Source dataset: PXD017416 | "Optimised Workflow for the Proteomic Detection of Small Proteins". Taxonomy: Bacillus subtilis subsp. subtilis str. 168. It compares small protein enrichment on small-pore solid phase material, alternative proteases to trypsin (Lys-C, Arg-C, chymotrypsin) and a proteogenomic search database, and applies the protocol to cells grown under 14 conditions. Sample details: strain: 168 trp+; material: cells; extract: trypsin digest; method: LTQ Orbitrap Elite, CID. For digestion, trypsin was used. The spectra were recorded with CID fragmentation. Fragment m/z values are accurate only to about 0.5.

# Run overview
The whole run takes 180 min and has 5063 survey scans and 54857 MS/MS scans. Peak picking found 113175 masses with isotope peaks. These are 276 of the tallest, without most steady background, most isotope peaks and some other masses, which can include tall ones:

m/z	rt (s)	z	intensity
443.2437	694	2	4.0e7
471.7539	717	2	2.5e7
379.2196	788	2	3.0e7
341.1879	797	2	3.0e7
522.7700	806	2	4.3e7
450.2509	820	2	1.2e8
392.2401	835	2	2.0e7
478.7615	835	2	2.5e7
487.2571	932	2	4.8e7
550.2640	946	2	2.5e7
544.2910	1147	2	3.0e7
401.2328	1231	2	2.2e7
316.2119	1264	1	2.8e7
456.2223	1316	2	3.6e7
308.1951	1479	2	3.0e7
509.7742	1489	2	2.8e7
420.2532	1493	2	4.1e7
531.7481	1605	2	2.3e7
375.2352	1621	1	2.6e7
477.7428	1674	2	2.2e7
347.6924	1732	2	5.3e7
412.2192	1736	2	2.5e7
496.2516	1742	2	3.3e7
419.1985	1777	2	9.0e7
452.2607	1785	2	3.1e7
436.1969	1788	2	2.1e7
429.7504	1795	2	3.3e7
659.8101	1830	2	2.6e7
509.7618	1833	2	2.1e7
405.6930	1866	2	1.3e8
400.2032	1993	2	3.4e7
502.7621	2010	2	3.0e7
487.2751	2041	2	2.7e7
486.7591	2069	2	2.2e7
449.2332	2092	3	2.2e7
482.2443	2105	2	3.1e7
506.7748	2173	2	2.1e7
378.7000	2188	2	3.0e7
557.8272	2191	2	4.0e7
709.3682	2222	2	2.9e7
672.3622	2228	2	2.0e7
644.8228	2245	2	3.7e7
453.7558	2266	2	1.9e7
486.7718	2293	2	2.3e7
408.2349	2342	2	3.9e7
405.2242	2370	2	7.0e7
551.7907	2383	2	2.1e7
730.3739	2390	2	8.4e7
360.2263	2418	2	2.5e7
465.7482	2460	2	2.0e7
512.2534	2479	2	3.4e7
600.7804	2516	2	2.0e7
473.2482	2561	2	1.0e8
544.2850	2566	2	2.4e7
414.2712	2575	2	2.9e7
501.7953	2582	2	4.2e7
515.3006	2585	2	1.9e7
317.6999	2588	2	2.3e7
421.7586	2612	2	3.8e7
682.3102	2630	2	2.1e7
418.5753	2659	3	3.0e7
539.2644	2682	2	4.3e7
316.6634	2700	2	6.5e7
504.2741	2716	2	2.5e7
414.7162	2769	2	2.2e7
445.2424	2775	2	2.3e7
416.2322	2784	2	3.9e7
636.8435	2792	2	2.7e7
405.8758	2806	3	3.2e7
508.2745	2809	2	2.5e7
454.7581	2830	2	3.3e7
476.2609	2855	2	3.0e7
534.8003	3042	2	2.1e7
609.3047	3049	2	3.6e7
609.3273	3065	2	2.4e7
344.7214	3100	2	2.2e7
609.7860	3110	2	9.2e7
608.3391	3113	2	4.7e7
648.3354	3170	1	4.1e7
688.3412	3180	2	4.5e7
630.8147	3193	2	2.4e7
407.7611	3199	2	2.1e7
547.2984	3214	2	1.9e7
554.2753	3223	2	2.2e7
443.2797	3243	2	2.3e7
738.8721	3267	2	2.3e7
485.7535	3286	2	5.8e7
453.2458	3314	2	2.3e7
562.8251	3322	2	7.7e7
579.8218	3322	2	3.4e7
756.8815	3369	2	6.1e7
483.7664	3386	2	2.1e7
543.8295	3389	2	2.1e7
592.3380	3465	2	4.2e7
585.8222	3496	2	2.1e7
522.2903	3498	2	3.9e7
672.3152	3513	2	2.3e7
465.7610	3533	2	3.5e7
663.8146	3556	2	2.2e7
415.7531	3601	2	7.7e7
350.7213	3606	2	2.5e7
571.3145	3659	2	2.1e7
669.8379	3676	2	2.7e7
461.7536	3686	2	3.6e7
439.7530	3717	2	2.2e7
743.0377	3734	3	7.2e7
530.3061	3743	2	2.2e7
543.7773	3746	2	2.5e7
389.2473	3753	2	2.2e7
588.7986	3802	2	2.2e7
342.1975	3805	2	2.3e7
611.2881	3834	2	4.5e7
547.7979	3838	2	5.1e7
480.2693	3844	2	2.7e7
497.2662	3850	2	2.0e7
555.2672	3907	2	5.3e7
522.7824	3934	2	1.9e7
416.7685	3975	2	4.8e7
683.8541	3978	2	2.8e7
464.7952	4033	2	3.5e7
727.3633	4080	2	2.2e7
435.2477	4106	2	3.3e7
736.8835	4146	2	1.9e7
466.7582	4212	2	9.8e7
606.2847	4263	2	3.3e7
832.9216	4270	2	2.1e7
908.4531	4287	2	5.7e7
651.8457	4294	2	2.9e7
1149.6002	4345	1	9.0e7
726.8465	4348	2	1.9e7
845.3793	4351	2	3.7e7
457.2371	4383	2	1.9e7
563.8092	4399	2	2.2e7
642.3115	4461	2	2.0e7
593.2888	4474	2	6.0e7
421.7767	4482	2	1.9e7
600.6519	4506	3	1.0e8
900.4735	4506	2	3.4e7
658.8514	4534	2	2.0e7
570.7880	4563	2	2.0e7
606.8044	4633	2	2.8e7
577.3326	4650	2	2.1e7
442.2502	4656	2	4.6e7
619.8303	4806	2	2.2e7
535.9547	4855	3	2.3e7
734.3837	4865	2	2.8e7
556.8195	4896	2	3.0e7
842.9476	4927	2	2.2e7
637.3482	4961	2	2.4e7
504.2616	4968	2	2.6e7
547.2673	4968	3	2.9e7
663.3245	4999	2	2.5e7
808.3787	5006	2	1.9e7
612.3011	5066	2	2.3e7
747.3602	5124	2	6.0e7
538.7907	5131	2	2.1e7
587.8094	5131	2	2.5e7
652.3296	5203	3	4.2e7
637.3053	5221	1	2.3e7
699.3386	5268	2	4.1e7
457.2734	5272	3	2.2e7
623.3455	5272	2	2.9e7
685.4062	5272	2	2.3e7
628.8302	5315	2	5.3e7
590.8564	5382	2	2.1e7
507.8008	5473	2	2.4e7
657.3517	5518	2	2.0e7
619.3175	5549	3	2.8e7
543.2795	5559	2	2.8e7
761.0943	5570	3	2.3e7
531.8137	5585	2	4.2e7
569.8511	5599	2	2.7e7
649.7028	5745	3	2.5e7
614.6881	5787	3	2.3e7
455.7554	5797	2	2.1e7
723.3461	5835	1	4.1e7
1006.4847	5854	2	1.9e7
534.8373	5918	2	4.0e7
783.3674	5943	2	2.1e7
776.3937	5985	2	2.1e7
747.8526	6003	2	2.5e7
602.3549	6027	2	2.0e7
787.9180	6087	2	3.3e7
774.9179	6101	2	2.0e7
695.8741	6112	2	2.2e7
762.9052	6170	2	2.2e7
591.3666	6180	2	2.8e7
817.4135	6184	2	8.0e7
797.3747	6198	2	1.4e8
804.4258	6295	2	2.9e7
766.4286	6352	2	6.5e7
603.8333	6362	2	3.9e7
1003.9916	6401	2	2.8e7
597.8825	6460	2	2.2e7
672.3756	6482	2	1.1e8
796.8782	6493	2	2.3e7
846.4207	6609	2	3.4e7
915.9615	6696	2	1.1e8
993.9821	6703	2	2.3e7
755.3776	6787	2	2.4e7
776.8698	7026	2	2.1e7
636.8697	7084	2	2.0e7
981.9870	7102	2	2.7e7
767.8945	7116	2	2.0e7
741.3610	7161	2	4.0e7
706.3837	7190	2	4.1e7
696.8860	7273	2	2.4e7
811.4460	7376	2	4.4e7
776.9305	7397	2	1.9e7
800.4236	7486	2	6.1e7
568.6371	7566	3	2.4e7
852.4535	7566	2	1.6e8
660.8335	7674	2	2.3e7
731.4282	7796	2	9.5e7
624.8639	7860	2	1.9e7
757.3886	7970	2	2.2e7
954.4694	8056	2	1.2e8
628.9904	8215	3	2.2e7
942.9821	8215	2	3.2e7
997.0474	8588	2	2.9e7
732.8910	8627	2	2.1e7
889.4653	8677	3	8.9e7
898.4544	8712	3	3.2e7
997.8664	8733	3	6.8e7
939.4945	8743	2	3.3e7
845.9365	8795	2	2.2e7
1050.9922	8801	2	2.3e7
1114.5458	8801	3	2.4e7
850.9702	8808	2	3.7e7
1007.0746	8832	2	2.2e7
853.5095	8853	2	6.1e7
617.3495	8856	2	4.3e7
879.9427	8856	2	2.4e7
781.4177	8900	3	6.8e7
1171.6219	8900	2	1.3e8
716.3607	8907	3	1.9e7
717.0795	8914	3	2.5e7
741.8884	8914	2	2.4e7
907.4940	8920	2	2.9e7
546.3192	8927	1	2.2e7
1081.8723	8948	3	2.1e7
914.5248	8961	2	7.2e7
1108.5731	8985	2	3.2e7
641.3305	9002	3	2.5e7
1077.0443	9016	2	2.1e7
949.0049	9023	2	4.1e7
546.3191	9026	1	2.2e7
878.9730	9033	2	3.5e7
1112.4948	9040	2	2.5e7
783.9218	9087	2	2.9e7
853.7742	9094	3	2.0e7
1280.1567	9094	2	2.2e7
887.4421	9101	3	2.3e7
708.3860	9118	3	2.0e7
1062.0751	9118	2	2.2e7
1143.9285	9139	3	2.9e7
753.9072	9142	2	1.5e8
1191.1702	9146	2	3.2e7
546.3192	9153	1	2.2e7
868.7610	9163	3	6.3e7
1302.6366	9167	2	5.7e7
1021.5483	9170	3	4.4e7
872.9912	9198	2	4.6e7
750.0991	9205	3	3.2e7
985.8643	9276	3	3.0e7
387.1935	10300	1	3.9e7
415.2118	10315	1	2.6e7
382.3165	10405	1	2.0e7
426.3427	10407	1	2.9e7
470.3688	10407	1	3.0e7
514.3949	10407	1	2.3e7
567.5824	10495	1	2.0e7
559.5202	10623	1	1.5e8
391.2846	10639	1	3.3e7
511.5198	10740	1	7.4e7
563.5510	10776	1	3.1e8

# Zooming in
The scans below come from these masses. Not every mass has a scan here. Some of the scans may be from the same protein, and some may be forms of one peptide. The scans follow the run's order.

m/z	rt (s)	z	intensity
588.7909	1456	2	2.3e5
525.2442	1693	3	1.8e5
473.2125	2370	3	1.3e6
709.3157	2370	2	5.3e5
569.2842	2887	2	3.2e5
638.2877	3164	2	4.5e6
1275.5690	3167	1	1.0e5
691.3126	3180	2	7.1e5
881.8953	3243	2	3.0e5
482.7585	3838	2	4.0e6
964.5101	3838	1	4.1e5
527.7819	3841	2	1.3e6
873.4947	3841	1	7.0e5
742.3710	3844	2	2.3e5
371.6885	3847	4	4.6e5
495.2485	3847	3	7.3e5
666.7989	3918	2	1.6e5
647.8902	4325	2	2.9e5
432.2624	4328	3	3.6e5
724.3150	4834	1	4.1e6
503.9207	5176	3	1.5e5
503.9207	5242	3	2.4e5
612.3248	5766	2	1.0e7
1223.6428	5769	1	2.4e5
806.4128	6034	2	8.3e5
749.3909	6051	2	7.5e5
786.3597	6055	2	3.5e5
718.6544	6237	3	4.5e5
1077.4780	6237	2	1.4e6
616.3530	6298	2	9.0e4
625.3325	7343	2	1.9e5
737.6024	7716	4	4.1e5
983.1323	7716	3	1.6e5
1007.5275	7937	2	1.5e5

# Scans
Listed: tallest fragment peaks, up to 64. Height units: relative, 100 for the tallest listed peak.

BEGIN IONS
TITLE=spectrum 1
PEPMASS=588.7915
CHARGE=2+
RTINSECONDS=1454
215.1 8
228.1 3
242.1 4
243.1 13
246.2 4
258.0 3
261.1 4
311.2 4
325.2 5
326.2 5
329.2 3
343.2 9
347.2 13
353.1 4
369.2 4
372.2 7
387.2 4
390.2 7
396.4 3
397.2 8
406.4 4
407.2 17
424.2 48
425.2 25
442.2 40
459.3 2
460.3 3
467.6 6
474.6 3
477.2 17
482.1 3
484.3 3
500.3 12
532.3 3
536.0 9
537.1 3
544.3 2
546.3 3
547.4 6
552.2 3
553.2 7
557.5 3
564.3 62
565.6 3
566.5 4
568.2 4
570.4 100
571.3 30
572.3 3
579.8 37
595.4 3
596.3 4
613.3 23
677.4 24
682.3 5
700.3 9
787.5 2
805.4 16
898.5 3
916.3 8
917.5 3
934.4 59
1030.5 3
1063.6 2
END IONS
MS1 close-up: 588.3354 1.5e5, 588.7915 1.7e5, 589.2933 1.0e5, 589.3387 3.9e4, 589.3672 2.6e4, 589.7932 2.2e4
Hits:
- LEEQISSENK - 99%
Source protein: Cell division protein FtsL (ftsL, Q07867)
Peak assignments:
215.1 a2
243.1 b2
261.1 y2
390.2 y3
460.3 y4-NH3
477.2 y4
482.1 b4-H2O
500.3 b4
532.3 y9 2+
546.3 y5-H2O
564.3 y5
579.8 p-H2O 2+
595.4 b5-H2O
596.3 b5-NH3
613.3 b5
677.4 y6
682.3 b6-H2O
700.3 b6
805.4 y7
898.5 b8-H2O
916.3 b8
917.5 b8 iso1
934.4 y8
1030.5 b9
1063.6 y9

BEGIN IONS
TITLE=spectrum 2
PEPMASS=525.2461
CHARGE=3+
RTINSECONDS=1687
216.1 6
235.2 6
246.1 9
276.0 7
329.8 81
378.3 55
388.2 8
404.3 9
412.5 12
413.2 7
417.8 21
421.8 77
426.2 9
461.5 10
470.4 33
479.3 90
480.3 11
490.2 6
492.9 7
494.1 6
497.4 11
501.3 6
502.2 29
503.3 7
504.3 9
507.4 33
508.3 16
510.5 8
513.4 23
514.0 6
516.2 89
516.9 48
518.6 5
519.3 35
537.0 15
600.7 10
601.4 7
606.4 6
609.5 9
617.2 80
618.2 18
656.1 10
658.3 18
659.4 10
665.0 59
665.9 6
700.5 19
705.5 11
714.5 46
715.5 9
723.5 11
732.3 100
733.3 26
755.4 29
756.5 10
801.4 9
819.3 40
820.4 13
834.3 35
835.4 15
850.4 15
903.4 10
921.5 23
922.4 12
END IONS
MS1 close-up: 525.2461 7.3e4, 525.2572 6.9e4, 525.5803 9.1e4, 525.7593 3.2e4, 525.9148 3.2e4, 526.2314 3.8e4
Hits:
- RETDDDSPHFQVK - 99%
Source protein: Uncharacterized protein YukJ (yukJ, C0SPB1)
Peak assignments:
246.1 y2
329.8 y5 2+
378.3 y6 2+
421.8 y7 2+
479.3 y8 2+
502.2 b4
504.3 y4-NH3
519.3 p-H2O 3+
537.0 y9 2+
600.7 b10 2+
617.2 b5
618.2 b5 iso1
658.3 y5
659.4 y5 iso1
665.0 b11 2+
700.5 y12-H2O 2+
705.5 b12-H2O 2+
714.5 b12 2+
732.3 b6
733.3 b6 iso1
755.4 y6
756.5 y6 iso1
819.3 b7
820.4 b7 iso1

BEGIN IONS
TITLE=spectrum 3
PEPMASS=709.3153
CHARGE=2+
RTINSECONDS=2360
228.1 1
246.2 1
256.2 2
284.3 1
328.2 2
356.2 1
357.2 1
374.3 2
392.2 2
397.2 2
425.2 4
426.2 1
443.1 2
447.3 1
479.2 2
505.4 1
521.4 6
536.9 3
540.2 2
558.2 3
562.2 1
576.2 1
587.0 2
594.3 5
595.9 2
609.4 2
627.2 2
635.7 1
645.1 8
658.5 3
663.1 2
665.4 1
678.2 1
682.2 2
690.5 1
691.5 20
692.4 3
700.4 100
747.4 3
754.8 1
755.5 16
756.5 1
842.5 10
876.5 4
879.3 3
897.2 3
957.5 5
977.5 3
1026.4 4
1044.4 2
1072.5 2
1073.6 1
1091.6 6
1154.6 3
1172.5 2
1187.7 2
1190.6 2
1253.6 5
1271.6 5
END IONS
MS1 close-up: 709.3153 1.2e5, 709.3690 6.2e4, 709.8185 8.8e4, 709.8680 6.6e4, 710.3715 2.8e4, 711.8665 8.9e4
Relative to scan 2, the neutral mass is about 156.10 Da lighter. Recurring here: that scan's y5, y6, y8 2+ and y9 2+.
Hits:
- ETDDDSPHFQVK - 99%
Source protein: Uncharacterized protein YukJ (yukJ, C0SPB1)
Peak assignments:
374.3 y3
479.2 y8 2+
521.4 y4
536.9 y9 2+
558.2 b5-H2O
594.3 y10 2+
658.5 y5
700.4 p-H2O 2+
755.5 y6
756.5 y6 iso1
842.5 y7
879.3 b8-H2O
957.5 y8
1026.4 b9-H2O
1044.4 b9
1154.6 b10-H2O
1172.5 b10
1187.7 y10
1253.6 b11-H2O

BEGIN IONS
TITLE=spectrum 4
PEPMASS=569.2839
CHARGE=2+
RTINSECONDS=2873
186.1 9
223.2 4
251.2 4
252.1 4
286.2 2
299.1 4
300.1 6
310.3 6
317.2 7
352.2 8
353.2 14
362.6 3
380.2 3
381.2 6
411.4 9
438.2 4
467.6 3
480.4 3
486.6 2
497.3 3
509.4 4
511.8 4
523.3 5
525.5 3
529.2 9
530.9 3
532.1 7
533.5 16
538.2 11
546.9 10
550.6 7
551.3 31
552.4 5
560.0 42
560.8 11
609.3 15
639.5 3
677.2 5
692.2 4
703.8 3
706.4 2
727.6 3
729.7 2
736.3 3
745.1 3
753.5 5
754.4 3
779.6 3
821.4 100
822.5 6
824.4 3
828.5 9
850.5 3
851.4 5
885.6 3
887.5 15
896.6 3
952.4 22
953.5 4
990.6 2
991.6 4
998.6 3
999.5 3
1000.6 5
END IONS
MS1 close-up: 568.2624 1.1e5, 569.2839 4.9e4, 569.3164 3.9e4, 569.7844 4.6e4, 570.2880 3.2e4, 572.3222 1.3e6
Hits:
- (cam)-KMPDIGEYK - 75%
- K(cam)MPDIGEYK - 15%
Source protein: Iron-sulfur cluster assembly protein SufB (sufB, O32162)
Peak assignments for the first candidate:
186.1 b1
299.1 b2-H2O
300.1 b2-NH3
310.3 y2
317.2 b2
411.4 y7 2+
529.2 b4
560.0 p-H2O 2+
609.3 y5
706.4 y6-H2O
821.4 y7
822.5 y7 iso1
828.5 b7
952.4 y8
953.5 y8 iso1
991.6 b8

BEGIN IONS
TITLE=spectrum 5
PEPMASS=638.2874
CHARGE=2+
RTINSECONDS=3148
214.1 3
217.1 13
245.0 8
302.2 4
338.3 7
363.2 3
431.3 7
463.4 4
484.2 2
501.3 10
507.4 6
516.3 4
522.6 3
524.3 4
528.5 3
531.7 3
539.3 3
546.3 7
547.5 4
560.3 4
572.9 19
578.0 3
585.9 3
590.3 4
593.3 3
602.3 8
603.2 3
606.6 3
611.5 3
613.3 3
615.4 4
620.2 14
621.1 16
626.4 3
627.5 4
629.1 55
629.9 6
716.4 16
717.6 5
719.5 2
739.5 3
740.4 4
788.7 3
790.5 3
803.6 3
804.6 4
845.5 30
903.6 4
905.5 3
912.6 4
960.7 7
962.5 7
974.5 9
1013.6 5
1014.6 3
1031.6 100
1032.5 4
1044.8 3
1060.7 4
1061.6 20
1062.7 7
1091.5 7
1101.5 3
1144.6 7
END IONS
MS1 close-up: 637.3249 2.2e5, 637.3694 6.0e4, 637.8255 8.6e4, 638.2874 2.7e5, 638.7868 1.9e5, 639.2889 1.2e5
Hits:
- MLGEENTYYR - 99%
Source protein: Uncharacterized protein YukJ (yukJ, C0SPB1)
Peak assignments:
245.0 b2
302.2 b3
338.3 y2
431.3 b4
501.3 y3
516.3 y8 2+
560.3 b5
572.9 y9 2+
602.3 y4
603.2 y4 iso1
629.1 p-H2O 2+
716.4 y5
717.6 y5 iso1
845.5 y6
974.5 y7
1013.6 y8-H2O
1031.6 y8
1032.5 y8 iso1
1101.5 b9
1144.6 y9

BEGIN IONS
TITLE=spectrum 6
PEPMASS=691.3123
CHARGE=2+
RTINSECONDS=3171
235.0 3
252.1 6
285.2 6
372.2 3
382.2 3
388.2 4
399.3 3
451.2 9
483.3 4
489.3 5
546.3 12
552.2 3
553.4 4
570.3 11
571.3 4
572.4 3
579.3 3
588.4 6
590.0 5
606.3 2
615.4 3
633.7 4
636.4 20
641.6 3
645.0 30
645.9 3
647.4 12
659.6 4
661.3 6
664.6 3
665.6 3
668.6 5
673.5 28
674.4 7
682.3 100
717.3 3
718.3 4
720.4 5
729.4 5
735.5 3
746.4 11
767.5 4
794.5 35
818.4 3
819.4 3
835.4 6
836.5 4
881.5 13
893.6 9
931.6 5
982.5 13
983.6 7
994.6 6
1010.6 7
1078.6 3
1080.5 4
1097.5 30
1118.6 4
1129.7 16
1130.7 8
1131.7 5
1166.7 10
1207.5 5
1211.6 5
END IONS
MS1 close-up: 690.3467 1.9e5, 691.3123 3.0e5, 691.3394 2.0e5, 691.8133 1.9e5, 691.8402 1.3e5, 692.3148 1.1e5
Hits:
- (cam)-INSENMGQFER - 85%
Source protein: Iron-sulfur cluster assembly protein SufB (sufB, O32162)
Peak assignments:
285.2 b2
372.2 b3
451.2 y3
483.3 b4-H2O
579.3 y4
606.3 y10 2+
615.4 b5
636.4 y5
682.3 p-H2O 2+
729.4 b6-NH3
746.4 b6
767.5 y6
881.5 y7
931.6 b8
1078.6 b9
1080.5 y9-NH3
1097.5 y9
1207.5 b10
1211.6 y10

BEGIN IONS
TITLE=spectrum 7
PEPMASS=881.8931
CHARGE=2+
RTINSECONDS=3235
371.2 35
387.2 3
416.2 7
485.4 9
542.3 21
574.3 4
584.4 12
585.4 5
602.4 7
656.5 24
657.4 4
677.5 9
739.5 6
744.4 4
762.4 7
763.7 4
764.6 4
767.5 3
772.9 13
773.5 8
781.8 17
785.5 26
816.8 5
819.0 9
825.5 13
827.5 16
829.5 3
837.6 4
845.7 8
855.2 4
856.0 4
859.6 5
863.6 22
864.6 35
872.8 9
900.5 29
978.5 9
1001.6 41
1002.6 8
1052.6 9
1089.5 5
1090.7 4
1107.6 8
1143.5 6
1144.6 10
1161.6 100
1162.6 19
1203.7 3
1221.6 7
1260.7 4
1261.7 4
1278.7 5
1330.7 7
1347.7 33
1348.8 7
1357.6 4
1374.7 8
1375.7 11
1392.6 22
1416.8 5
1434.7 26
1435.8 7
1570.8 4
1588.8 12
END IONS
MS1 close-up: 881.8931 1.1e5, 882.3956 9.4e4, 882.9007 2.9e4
Hits:
- LSQSWC(cam)TDENGNPVR - 99%
Source protein: Uncharacterized protein YukJ (yukJ, C0SPB1)
Peak assignments:
371.2 y3
416.2 b4
485.4 y4
542.3 y5
574.3 a5
584.4 b5-H2O
602.4 b5
656.5 y6
657.4 y6 iso1
744.4 b6-H2O
762.4 b6
767.5 y7-H2O
781.8 y13 2+
785.5 y7
825.5 y14 2+
863.6 b7
872.8 p-H2O 2+
900.5 y8
978.5 b8
1001.6 y9
1002.6 y9 iso1
1089.5 b9-H2O
1090.7 b9-H2O iso1
1107.6 b9
1143.5 y10-H2O
1144.6 y10-NH3
1161.6 y10
1162.6 y10 iso1
1203.7 b10-H2O
1221.6 b10
1260.7 b11-H2O
1261.7 b11-NH3
1278.7 b11
1330.7 y11-NH3
1347.7 y11
1348.8 y11 iso1
1374.7 b12-H2O
1375.7 b12-NH3
1392.6 b12
1416.8 y12-H2O
1434.7 y12
1435.8 y12 iso1
1570.8 b14-H2O
1588.8 b14

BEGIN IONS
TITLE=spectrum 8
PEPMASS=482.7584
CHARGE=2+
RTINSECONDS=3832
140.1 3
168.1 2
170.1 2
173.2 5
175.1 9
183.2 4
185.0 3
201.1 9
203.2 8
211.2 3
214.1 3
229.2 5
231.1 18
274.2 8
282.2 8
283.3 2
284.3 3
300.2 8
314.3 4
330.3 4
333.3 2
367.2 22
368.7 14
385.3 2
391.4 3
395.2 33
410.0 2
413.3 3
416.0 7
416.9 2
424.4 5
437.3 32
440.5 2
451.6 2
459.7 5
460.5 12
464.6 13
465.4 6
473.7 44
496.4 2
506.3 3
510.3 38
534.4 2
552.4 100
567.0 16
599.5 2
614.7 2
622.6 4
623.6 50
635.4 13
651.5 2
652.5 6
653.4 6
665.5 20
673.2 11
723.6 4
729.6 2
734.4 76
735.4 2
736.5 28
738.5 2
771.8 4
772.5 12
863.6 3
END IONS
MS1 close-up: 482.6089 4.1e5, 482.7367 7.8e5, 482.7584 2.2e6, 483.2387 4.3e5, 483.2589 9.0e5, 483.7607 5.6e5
Hits:
- EVALDYVR - 95%
Source protein: Uncharacterized protein YukJ (yukJ, C0SPB1)
Peak assignments:
175.1 y1
201.1 a2
211.2 b2-H2O
229.2 b2
274.2 y2
282.2 b3-H2O
300.2 b3
333.3 y5 2+
368.7 y6 2+
395.2 b4-H2O
413.3 b4
437.3 y3
473.7 p-H2O 2+
510.3 b5-H2O
552.4 y4
665.5 y5
736.5 y6
772.5 b7-H2O

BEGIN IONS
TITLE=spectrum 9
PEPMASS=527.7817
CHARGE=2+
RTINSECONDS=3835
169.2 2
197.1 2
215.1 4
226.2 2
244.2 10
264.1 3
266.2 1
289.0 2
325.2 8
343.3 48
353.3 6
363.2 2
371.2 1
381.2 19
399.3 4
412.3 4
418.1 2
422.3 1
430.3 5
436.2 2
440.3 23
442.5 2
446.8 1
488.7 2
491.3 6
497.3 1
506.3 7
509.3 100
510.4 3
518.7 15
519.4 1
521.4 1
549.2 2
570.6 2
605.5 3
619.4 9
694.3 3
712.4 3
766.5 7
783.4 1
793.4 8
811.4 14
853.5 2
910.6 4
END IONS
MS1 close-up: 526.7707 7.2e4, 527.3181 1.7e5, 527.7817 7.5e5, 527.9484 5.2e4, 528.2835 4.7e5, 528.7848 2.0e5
Hits:
- SGGSFIYVPK - 99%
Source protein: Iron-sulfur cluster assembly protein SufB (sufB, O32162)
Peak assignments:
244.2 y2
325.2 y3-H2O
343.3 y3
418.1 b5-H2O
436.2 b5
506.3 y4
518.7 p-H2O 2+
549.2 b6
619.4 y5
694.3 b7-H2O
712.4 b7
766.5 y6
793.4 b8-H2O
811.4 b8
910.6 y8

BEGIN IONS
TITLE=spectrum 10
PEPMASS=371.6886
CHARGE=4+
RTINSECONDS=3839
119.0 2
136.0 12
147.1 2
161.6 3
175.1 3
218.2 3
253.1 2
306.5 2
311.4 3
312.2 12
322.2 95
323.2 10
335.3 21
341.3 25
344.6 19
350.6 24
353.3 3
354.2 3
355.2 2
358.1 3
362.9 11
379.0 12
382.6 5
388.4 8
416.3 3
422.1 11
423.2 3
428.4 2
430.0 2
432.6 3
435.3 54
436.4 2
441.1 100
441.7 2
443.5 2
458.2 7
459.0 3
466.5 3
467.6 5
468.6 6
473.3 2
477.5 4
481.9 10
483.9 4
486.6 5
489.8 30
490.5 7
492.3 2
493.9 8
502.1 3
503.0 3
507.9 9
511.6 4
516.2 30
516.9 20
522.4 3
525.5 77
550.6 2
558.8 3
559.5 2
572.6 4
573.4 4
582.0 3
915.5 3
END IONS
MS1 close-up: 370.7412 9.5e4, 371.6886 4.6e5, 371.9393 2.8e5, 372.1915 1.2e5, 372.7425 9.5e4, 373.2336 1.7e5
Hits:
- YGFHDKDVSIFR - 99%
Source protein: Iron-sulfur cluster assembly protein SufB (sufB, O32162)
Peak assignments:
136.0 immonium Y
175.1 y1
322.2 y2
350.6 b9 3+
422.1 y10 3+
435.3 y3
436.4 y3 iso1
441.1 y11 3+
481.9 b8 2+
516.2 b9-H2O 2+
522.4 y4
525.5 b9 2+
558.8 y9 2+
582.0 b10 2+

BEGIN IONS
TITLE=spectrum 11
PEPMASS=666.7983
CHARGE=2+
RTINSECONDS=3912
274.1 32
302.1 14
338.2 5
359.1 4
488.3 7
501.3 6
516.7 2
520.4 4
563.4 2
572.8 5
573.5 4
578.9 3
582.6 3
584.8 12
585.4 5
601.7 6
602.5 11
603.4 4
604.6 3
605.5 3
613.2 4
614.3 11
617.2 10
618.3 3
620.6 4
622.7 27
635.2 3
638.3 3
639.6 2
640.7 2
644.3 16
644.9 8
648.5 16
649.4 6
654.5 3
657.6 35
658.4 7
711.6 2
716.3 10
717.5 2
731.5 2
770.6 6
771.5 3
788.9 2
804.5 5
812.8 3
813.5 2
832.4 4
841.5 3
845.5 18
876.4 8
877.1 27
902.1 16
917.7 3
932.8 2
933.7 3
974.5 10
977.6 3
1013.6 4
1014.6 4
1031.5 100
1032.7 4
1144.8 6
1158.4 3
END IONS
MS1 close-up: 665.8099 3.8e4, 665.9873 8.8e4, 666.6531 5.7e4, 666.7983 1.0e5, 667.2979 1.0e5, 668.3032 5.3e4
Compared with scan 5, this peptide measures about 57.02 Da heavier. The peaks in common include scan 5's y2, y3, y4, y5, y6, y7 and y8. Shifted by that mass: scan 5's b2 to 302.1, b4 to 488.3, b5 to 617.2, b9 to 1158.4.
Hits:
- (cam)-MLGEENTYYR - 85%
Source protein: Uncharacterized protein YukJ (yukJ, C0SPB1)
Peak assignments:
274.1 a2
302.1 b2
338.2 y2
488.3 b4
501.3 y3
585.4 y4-NH3
602.5 y4
603.4 y4 iso1
617.2 b5
618.3 b5 iso1
657.6 p-H2O 2+
716.3 y5
717.5 y5 iso1
731.5 b6
832.4 b7
845.5 y6
974.5 y7
977.6 b8-H2O
1013.6 y8-H2O
1014.6 y8-NH3
1031.5 y8
1032.7 y8 iso1
1158.4 b9

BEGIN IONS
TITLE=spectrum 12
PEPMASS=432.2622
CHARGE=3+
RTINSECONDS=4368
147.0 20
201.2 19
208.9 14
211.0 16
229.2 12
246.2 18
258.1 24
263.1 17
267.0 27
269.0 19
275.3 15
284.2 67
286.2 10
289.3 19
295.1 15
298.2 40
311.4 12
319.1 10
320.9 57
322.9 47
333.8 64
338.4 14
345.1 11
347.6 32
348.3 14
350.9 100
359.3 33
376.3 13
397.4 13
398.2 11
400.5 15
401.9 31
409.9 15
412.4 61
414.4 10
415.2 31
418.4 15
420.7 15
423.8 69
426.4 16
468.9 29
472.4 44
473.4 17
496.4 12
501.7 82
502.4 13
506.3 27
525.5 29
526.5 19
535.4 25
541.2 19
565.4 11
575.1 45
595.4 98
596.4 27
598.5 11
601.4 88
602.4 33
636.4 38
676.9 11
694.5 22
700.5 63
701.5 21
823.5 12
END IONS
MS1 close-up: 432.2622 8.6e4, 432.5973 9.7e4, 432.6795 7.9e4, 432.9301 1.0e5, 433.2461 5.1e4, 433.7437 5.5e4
Hits:
- SLHSAVVEIIVK - 99%
Source protein: Iron-sulfur cluster assembly protein SufB (sufB, O32162)
Peak assignments:
147.0 y1
201.2 b2
229.2 y2-NH3
246.2 y2
289.3 b6-H2O 2+
298.2 b6 2+
347.6 b7 2+
350.9 y6 2+
359.3 y3
400.5 y7 2+
412.4 b8 2+
426.4 p-H2O 3+
468.9 b9 2+
472.4 y4
473.4 y4 iso1
525.5 b10 2+
575.1 b11 2+
595.4 b6
596.4 b6 iso1
601.4 y5
602.4 y5 iso1
694.5 b7
700.5 y6
701.5 y6 iso1
823.5 b8

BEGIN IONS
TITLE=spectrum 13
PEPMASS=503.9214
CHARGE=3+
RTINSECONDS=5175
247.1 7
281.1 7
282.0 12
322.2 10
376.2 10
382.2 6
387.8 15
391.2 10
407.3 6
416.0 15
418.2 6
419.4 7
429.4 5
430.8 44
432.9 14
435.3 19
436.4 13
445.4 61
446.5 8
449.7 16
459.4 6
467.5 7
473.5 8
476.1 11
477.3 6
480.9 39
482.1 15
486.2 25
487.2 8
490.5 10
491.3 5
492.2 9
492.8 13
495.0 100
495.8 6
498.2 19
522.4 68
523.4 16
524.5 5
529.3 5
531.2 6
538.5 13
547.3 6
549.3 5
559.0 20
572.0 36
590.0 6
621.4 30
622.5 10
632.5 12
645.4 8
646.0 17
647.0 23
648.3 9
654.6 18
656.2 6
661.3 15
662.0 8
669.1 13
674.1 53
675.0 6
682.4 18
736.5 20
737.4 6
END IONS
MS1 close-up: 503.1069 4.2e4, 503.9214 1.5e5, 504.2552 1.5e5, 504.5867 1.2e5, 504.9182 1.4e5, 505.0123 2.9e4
Compared with scan 10, this peptide measures about 26.02 Da heavier. Recurring here: that scan's y2, y3, y4 and y9 2+. Shifted by that mass, divided by the ion's charge: scan 10's b8 2+ to 495.0, b9 2+ to 538.5.
Hits:
- (+26)-YGFHDKDVSIFR - 70%
Source protein: Iron-sulfur cluster assembly protein SufB (sufB, O32162), if the peptide is right
Peak assignments:
247.1 b2
322.2 y2
376.2 b3-H2O
387.8 b6 2+
418.2 y3-NH3
432.9 y7 2+
435.3 y3
445.4 b7 2+
490.5 y8 2+
495.0 b8 2+
498.2 p-H2O 3+
522.4 y4
523.4 y4 iso1
538.5 b9 2+
559.0 y9 2+
621.4 y5
622.5 y5 iso1
632.5 y10 2+
736.5 y6
737.4 y6 iso1

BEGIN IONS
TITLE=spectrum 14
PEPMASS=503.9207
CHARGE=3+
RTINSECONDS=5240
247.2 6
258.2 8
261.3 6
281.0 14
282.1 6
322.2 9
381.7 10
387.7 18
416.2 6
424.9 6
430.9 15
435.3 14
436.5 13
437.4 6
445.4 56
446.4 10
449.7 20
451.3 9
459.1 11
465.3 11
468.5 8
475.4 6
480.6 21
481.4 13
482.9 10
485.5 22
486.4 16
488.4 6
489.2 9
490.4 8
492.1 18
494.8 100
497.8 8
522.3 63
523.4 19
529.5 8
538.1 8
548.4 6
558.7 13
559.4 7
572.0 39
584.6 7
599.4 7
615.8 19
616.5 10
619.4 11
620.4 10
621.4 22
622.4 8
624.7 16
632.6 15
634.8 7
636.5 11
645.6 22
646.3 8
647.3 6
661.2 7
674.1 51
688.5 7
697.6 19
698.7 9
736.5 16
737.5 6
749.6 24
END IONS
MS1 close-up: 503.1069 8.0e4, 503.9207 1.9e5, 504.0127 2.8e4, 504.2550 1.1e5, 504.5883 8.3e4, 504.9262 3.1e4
Against scan 10, this peptide measures about 26.01 Da heavier. Shared peaks include that scan's y2, y3 and y4. Shifted by that mass, divided by the ion's charge: that scan's b8 2+ to 494.8.
Hits:
- (+26)-YGFHDKDVSIFR - 60%
Source protein: Iron-sulfur cluster assembly protein SufB (sufB, O32162), if the peptide is right
Peak assignments:
247.2 b2
322.2 y2
387.7 b6 2+
435.3 y3
445.4 b7 2+
494.8 b8 2+
522.3 y4
523.4 y4 iso1
621.4 y5
622.4 y5 iso1
632.6 y10 2+
646.3 b5
736.5 y6
737.5 y6 iso1

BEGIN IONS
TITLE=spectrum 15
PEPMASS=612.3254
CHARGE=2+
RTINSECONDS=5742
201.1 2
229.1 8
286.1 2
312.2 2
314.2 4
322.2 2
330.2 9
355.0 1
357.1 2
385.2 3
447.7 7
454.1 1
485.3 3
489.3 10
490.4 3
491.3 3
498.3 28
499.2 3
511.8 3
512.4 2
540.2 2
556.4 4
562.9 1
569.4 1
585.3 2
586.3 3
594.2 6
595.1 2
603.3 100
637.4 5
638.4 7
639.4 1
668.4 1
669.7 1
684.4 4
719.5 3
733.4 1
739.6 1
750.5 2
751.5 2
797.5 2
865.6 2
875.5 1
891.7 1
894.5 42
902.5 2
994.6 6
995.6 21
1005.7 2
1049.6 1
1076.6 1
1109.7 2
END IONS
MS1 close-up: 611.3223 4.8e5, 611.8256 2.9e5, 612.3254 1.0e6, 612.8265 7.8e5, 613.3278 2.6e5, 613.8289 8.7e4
Hits:
- VETPLQAYFR - 99%
Source protein: Iron-sulfur cluster assembly protein SufB (sufB, O32162)
Peak assignments:
229.1 b2
322.2 y2
330.2 b3
485.3 y3
489.3 y8-H2O 2+
498.3 y8 2+
556.4 y4
603.3 p-H2O 2+
668.4 b6
684.4 y5
797.5 y6
894.5 y7
902.5 b8
995.6 y8
1049.6 b9

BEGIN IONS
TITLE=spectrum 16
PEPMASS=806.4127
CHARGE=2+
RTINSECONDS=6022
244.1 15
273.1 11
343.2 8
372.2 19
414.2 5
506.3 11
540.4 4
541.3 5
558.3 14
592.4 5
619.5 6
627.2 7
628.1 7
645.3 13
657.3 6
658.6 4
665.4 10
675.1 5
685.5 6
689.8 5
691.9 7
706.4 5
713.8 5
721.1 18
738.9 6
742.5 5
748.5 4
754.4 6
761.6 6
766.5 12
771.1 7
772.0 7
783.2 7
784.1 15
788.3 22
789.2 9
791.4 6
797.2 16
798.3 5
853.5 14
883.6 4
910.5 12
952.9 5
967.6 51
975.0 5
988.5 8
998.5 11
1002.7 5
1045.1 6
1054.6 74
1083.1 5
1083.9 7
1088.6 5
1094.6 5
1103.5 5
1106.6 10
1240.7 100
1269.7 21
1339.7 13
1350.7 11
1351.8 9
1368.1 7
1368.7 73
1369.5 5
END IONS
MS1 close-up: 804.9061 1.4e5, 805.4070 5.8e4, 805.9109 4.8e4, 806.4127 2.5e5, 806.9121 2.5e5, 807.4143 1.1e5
Compared with scan 9, this peptide measures about 557.26 Da heavier. Recurring here: that scan's y2, y3, y4, y5, y6 and y8. Moved by the same mass: that scan's b6 to 1106.6 (b11 here), b7 to 1269.7 (b12 here), b8 to 1368.7 (b13 here).
Hits:
- NSAVWSGGSFIYVPK - 99%
Source protein: Iron-sulfur cluster assembly protein SufB (sufB, O32162)
Peak assignments:
244.1 y2
273.1 b3
343.2 y3
372.2 b4
506.3 y4
540.4 b5-H2O
541.3 b5-NH3
558.3 b5
619.5 y5
645.3 b6
685.5 b7-NH3
742.5 b8-NH3
748.5 y6-H2O
766.5 y6
797.2 p-H2O 2+
853.5 y7
910.5 y8
967.6 y9
1054.6 y10
1088.6 b11-H2O
1106.6 b11
1240.7 y11
1269.7 b12
1339.7 y12
1350.7 b13-H2O
1351.8 b13-H2O iso1
1368.7 b13

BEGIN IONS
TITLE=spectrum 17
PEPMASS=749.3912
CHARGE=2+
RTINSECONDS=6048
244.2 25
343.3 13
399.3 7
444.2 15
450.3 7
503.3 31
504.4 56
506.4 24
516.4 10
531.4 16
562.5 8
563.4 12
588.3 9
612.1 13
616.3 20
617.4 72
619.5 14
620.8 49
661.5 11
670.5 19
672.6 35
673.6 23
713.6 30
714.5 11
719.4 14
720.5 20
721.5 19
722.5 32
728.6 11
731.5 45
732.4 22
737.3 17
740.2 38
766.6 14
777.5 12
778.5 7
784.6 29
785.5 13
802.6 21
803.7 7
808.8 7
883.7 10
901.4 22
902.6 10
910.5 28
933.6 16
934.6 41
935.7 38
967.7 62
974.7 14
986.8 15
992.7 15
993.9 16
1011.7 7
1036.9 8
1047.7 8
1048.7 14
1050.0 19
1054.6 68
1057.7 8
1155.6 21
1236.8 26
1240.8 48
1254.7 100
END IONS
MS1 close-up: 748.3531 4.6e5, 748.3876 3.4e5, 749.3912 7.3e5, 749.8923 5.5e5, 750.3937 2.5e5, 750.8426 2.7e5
Compared with scan 16, this peptide measures about 114.04 Da lighter. Recurring here: scan 16's y3, y4, y5, y6, y8, y9, y10 and y11. Moved by the same mass: scan 16's b5 to 444.2 (b4 here), b6 to 531.4 (b5 here), b11 to 992.7 (b10 here), b12 to 1155.6 (b11 here), b13 to 1254.7 (b12 here).
Hits:
- SAVWSGGSFIYVPK - 99%
Source protein: Iron-sulfur cluster assembly protein SufB (sufB, O32162)
Peak assignments:
244.2 y2
343.3 y3
444.2 b4
503.3 a5
506.4 y4
531.4 b5
588.3 b6
619.5 y5
620.8 y11 2+
670.5 y12 2+
740.2 p-H2O 2+
766.6 y6
910.5 y8
967.7 y9
992.7 b10
1054.6 y10
1155.6 b11
1236.8 b12-H2O
1240.8 y11
1254.7 b12

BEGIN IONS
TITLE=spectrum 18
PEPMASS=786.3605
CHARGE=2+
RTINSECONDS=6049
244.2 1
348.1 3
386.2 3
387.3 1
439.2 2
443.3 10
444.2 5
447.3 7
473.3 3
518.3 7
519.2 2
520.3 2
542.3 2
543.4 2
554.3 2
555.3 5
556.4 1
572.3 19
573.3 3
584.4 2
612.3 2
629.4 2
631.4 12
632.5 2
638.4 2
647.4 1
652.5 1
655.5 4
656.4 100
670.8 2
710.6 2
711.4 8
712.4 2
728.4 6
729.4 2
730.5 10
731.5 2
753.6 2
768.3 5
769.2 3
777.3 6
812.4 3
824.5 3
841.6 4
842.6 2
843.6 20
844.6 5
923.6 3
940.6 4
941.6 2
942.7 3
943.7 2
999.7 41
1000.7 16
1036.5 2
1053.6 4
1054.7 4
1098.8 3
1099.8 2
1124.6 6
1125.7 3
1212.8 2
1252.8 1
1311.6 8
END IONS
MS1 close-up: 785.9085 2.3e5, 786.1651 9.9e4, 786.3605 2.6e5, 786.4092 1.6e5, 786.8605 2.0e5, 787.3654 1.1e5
Hits:
- FIPC(cam)ELC(cam)WYQR - 99%
Source protein: Disulfide bond formation protein C (bdbC, O32217)
Peak assignments:
518.3 b4
519.2 b4 iso1
656.4 y9 2+
812.4 y5
1311.6 y9

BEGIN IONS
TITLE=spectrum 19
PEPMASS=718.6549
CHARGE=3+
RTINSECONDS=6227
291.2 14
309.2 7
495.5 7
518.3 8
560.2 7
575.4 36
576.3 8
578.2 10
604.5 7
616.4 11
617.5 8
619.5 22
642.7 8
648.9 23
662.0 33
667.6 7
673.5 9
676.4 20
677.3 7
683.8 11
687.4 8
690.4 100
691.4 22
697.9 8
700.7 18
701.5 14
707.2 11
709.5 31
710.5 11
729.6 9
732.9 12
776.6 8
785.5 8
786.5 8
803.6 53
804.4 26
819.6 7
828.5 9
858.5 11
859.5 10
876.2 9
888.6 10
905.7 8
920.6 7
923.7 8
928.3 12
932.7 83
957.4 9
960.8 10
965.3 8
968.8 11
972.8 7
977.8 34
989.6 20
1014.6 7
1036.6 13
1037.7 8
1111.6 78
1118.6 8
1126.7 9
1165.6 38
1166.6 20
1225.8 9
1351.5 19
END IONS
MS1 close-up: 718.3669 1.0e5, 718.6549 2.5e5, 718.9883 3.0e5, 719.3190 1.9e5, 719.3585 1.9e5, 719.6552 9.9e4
Hits:
- TVC(cam)EENATMEWIDGNIGSK - 99%
Source protein: Iron-sulfur cluster assembly protein SufB (sufB, O32162)
Peak assignments:
291.2 y3
495.5 y9 2+
518.3 y5
575.4 y6
576.3 y6 iso1
616.4 y11-H2O 2+
673.5 y7-NH3
690.4 y7
691.4 y7 iso1
732.9 b12 2+
785.5 y8-H2O
803.6 y8
876.2 b15 2+
888.6 y16-H2O 2+ or b8-NH3
923.7 b16-H2O 2+
932.7 b16 2+
977.8 y17 2+
989.6 y9
1036.6 b9
1037.7 b9 iso1
1118.6 y10
1165.6 b10
1166.6 b10 iso1

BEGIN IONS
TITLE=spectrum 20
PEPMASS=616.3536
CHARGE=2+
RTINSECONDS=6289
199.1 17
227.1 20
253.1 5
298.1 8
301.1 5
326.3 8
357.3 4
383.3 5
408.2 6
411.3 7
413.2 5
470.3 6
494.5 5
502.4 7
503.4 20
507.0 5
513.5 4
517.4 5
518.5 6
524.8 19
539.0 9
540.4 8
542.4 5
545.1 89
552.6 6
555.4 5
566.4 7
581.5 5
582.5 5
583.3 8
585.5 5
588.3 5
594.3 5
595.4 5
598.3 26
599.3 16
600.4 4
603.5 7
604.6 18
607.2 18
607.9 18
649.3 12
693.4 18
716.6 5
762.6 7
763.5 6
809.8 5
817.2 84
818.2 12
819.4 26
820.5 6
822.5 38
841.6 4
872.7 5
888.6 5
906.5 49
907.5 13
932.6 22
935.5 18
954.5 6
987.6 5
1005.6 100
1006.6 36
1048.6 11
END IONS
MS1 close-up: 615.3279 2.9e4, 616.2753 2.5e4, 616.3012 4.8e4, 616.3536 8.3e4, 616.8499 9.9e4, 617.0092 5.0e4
Hits:
- IIVSGLEEIMK - 99%
Source protein: Uncharacterized protein YyaT (yyaT, P37504)
Peak assignments:
199.1 a2
227.1 b2
326.3 b3
413.2 b4
470.3 b5
503.4 y9 2+
555.4 a6
583.3 b6
607.2 p-H2O 2+
649.3 y5
819.4 y7
820.5 y7 iso1
841.6 b8
906.5 y8
907.5 y8 iso1
954.5 b9
987.6 y9-H2O
1005.6 y9
1006.6 y9 iso1

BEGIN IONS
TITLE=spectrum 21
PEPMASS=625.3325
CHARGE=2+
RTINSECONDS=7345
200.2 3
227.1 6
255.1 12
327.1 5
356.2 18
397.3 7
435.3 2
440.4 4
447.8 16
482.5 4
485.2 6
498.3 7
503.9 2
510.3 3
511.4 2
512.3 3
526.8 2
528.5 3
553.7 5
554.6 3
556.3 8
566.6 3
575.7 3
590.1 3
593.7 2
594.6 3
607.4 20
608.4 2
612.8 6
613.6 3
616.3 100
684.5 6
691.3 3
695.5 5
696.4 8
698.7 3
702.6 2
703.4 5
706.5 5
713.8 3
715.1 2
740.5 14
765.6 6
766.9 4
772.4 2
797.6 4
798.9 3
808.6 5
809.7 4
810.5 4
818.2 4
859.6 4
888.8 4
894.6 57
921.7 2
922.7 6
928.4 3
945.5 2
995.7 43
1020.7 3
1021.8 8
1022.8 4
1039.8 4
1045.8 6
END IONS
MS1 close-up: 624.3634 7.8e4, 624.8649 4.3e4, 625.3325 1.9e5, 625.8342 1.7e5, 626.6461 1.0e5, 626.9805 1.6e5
Relative to scan 15, this peptide measures about 26.01 Da heavier. Shared peaks include scan 15's y3, y4, y5, y6, y7 and y8. Shifted by that mass: that scan's b2 to 255.1, b3 to 356.2.
Hits:
- (+26)-VETPLQAYFR - 80%
Source protein: Iron-sulfur cluster assembly protein SufB (sufB, O32162), if the peptide is right
Peak assignments:
227.1 a2
255.1 b2
356.2 b3
435.3 b4-H2O
447.8 y7 2+
485.2 y3
556.3 y4
616.3 p-H2O 2+
684.5 y5
765.6 b7
797.6 y6
894.6 y7
995.7 y8

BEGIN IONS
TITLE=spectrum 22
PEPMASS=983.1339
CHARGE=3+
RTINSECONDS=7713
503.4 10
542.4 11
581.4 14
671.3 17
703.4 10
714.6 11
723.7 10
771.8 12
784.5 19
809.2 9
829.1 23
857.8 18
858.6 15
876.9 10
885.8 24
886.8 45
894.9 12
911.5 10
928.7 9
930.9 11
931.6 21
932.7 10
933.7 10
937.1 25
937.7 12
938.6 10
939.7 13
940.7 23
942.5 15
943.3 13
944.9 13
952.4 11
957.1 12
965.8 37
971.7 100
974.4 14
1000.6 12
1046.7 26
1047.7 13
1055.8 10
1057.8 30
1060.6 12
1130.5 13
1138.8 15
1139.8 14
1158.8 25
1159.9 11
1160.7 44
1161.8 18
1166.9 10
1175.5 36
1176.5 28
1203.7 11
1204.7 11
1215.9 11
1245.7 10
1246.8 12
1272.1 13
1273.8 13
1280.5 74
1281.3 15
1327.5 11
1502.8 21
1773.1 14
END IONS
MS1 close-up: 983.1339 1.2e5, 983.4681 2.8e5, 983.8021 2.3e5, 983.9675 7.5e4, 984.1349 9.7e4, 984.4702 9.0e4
Hits:
- EMKPLPHEITGPDNDLNDFIETYMK - 99%
Source protein: Uncharacterized protein YukJ (yukJ, C0SPB1)
Peak assignments:
542.4 y4
671.3 y5
714.6 b13-H2O 2+
723.7 b13 2+
784.5 y6
829.1 b15-H2O 2+
886.8 y15 2+
931.6 y7
932.7 y7 iso1
937.1 y16 2+
1046.7 y8
1047.7 y8 iso1
1057.8 b9-H2O or y18 2+
1158.8 b10-H2O
1159.9 b10-H2O iso1
1160.7 y9
1161.8 y9 iso1
1175.5 y20 2+
1203.7 b21 2+
1273.8 y10
1280.5 y22 2+
1502.8 y12

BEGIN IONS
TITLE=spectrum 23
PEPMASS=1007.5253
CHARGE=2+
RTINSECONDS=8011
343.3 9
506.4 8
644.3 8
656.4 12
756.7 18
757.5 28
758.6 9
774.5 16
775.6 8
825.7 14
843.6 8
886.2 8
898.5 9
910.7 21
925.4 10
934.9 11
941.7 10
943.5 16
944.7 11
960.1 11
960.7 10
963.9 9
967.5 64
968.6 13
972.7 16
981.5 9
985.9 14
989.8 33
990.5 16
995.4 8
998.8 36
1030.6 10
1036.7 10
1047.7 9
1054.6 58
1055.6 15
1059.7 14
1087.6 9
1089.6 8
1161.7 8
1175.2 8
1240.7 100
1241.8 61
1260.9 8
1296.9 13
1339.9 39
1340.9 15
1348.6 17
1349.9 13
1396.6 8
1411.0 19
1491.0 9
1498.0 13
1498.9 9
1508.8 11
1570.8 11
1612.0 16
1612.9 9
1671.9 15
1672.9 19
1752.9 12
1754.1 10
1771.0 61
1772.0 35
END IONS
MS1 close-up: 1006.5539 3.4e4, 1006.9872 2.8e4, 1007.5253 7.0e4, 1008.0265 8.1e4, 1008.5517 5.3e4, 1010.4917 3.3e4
Against scan 16, the neutral mass is about 402.23 Da heavier. The peaks in common include that scan's y3, y4, y8, y9, y10, y11 and y12. Moved by the same mass: that scan's b4 to 774.5 (b8 here), b5 to 960.7 (b9 here), b6 to 1047.7 (b10 here), b11 to 1508.8 (b15 here), b12 to 1671.9 (b16 here).
Hits:
- FAALNSAVWSGGSFIYVPK - 99%
Source protein: Iron-sulfur cluster assembly protein SufB (sufB, O32162)
Peak assignments:
343.3 y3
506.4 y4
756.7 b8-H2O
757.5 b8-NH3
758.6 b8-NH3 iso1
774.5 b8
775.6 b8 iso1
886.2 b17 2+
898.5 y17 2+
910.7 y8
943.5 b9-NH3
944.7 b9-NH3 iso1
960.7 b9
967.5 y9
968.6 y9 iso1
998.8 p-H2O 2+
1030.6 b10-NH3
1036.7 y10-H2O
1047.7 b10
1054.6 y10
1055.6 y10 iso1
1087.6 b11-NH3
1161.7 b12
1240.7 y11
1241.8 y11 iso1
1339.9 y12
1340.9 y12 iso1
1411.0 y13
1491.0 b15-H2O
1498.0 y14
1498.9 y14 iso1
1508.8 b15
1612.0 y15
1612.9 y15 iso1
1671.9 b16
1672.9 b16 iso1
1752.9 b17-H2O
1754.1 b17-H2O iso1
1771.0 b17
1772.0 b17 iso1

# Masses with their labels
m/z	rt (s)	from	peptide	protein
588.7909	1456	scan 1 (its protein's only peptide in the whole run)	LEEQISSENK	ftsL (rests on one peptide)
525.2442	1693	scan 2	RETDDDSPHFQVK	yukJ
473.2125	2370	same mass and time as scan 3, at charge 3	ETDDDSPHFQVK	yukJ
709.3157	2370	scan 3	ETDDDSPHFQVK	yukJ
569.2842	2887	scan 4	(cam)-KMPDIGEYK (site uncertain)	sufB
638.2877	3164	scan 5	MLGEENTYYR	yukJ
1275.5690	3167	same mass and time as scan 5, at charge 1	MLGEENTYYR	yukJ
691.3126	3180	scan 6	(cam)-INSENMGQFER	sufB
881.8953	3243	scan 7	LSQSWC(cam)TDENGNPVR	yukJ
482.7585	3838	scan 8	EVALDYVR	yukJ
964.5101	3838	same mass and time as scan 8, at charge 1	EVALDYVR	yukJ
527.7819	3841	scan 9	SGGSFIYVPK	sufB
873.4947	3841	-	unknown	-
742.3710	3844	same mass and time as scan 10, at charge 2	YGFHDKDVSIFR	sufB
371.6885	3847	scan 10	YGFHDKDVSIFR	sufB
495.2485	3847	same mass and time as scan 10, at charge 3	YGFHDKDVSIFR	sufB
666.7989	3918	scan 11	(cam)-MLGEENTYYR	yukJ
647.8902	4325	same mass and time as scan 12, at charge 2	SLHSAVVEIIVK	sufB
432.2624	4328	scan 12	SLHSAVVEIIVK	sufB
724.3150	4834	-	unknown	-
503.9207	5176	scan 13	(+26)-YGFHDKDVSIFR (uncertain)	sufB, if the peptide is right
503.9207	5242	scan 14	(+26)-YGFHDKDVSIFR (uncertain)	sufB, if the peptide is right
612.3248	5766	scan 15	VETPLQAYFR	sufB
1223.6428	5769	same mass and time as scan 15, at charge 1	VETPLQAYFR	sufB
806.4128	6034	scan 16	NSAVWSGGSFIYVPK	sufB
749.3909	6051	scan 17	SAVWSGGSFIYVPK	sufB
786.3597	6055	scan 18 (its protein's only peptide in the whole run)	FIPC(cam)ELC(cam)WYQR	bdbC (rests on one peptide)
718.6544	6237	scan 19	TVC(cam)EENATMEWIDGNIGSK	sufB
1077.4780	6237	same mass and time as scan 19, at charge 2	TVC(cam)EENATMEWIDGNIGSK	sufB
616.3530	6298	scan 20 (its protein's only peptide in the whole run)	IIVSGLEEIMK	yyaT (rests on one peptide)
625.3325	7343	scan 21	(+26)-VETPLQAYFR (uncertain)	sufB, if the peptide is right
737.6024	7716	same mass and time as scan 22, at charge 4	EMKPLPHEITGPDNDLNDFIETYMK	yukJ
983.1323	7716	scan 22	EMKPLPHEITGPDNDLNDFIETYMK	yukJ
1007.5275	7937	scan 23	FAALNSAVWSGGSFIYVPK	sufB

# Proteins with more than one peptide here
- Scans 2, 3, 5, 7, 8, 11 and 22: 6 peptides of Uncharacterized protein YukJ (yukJ, C0SPB1). These scans cover residues 18-40, 86-93, 101-125 and 202-216 of its 225 residues.
- Scans 4, 6, 9, 10, 12, 15, 16, 17, 19 and 23: 10 peptides of Iron-sulfur cluster assembly protein SufB (sufB, O32162). These scans cover residues 4-24, 172-190, 194-214, 240-251 and 276-294 of its 465 residues. Scans 13, 14 and 21 may belong here too.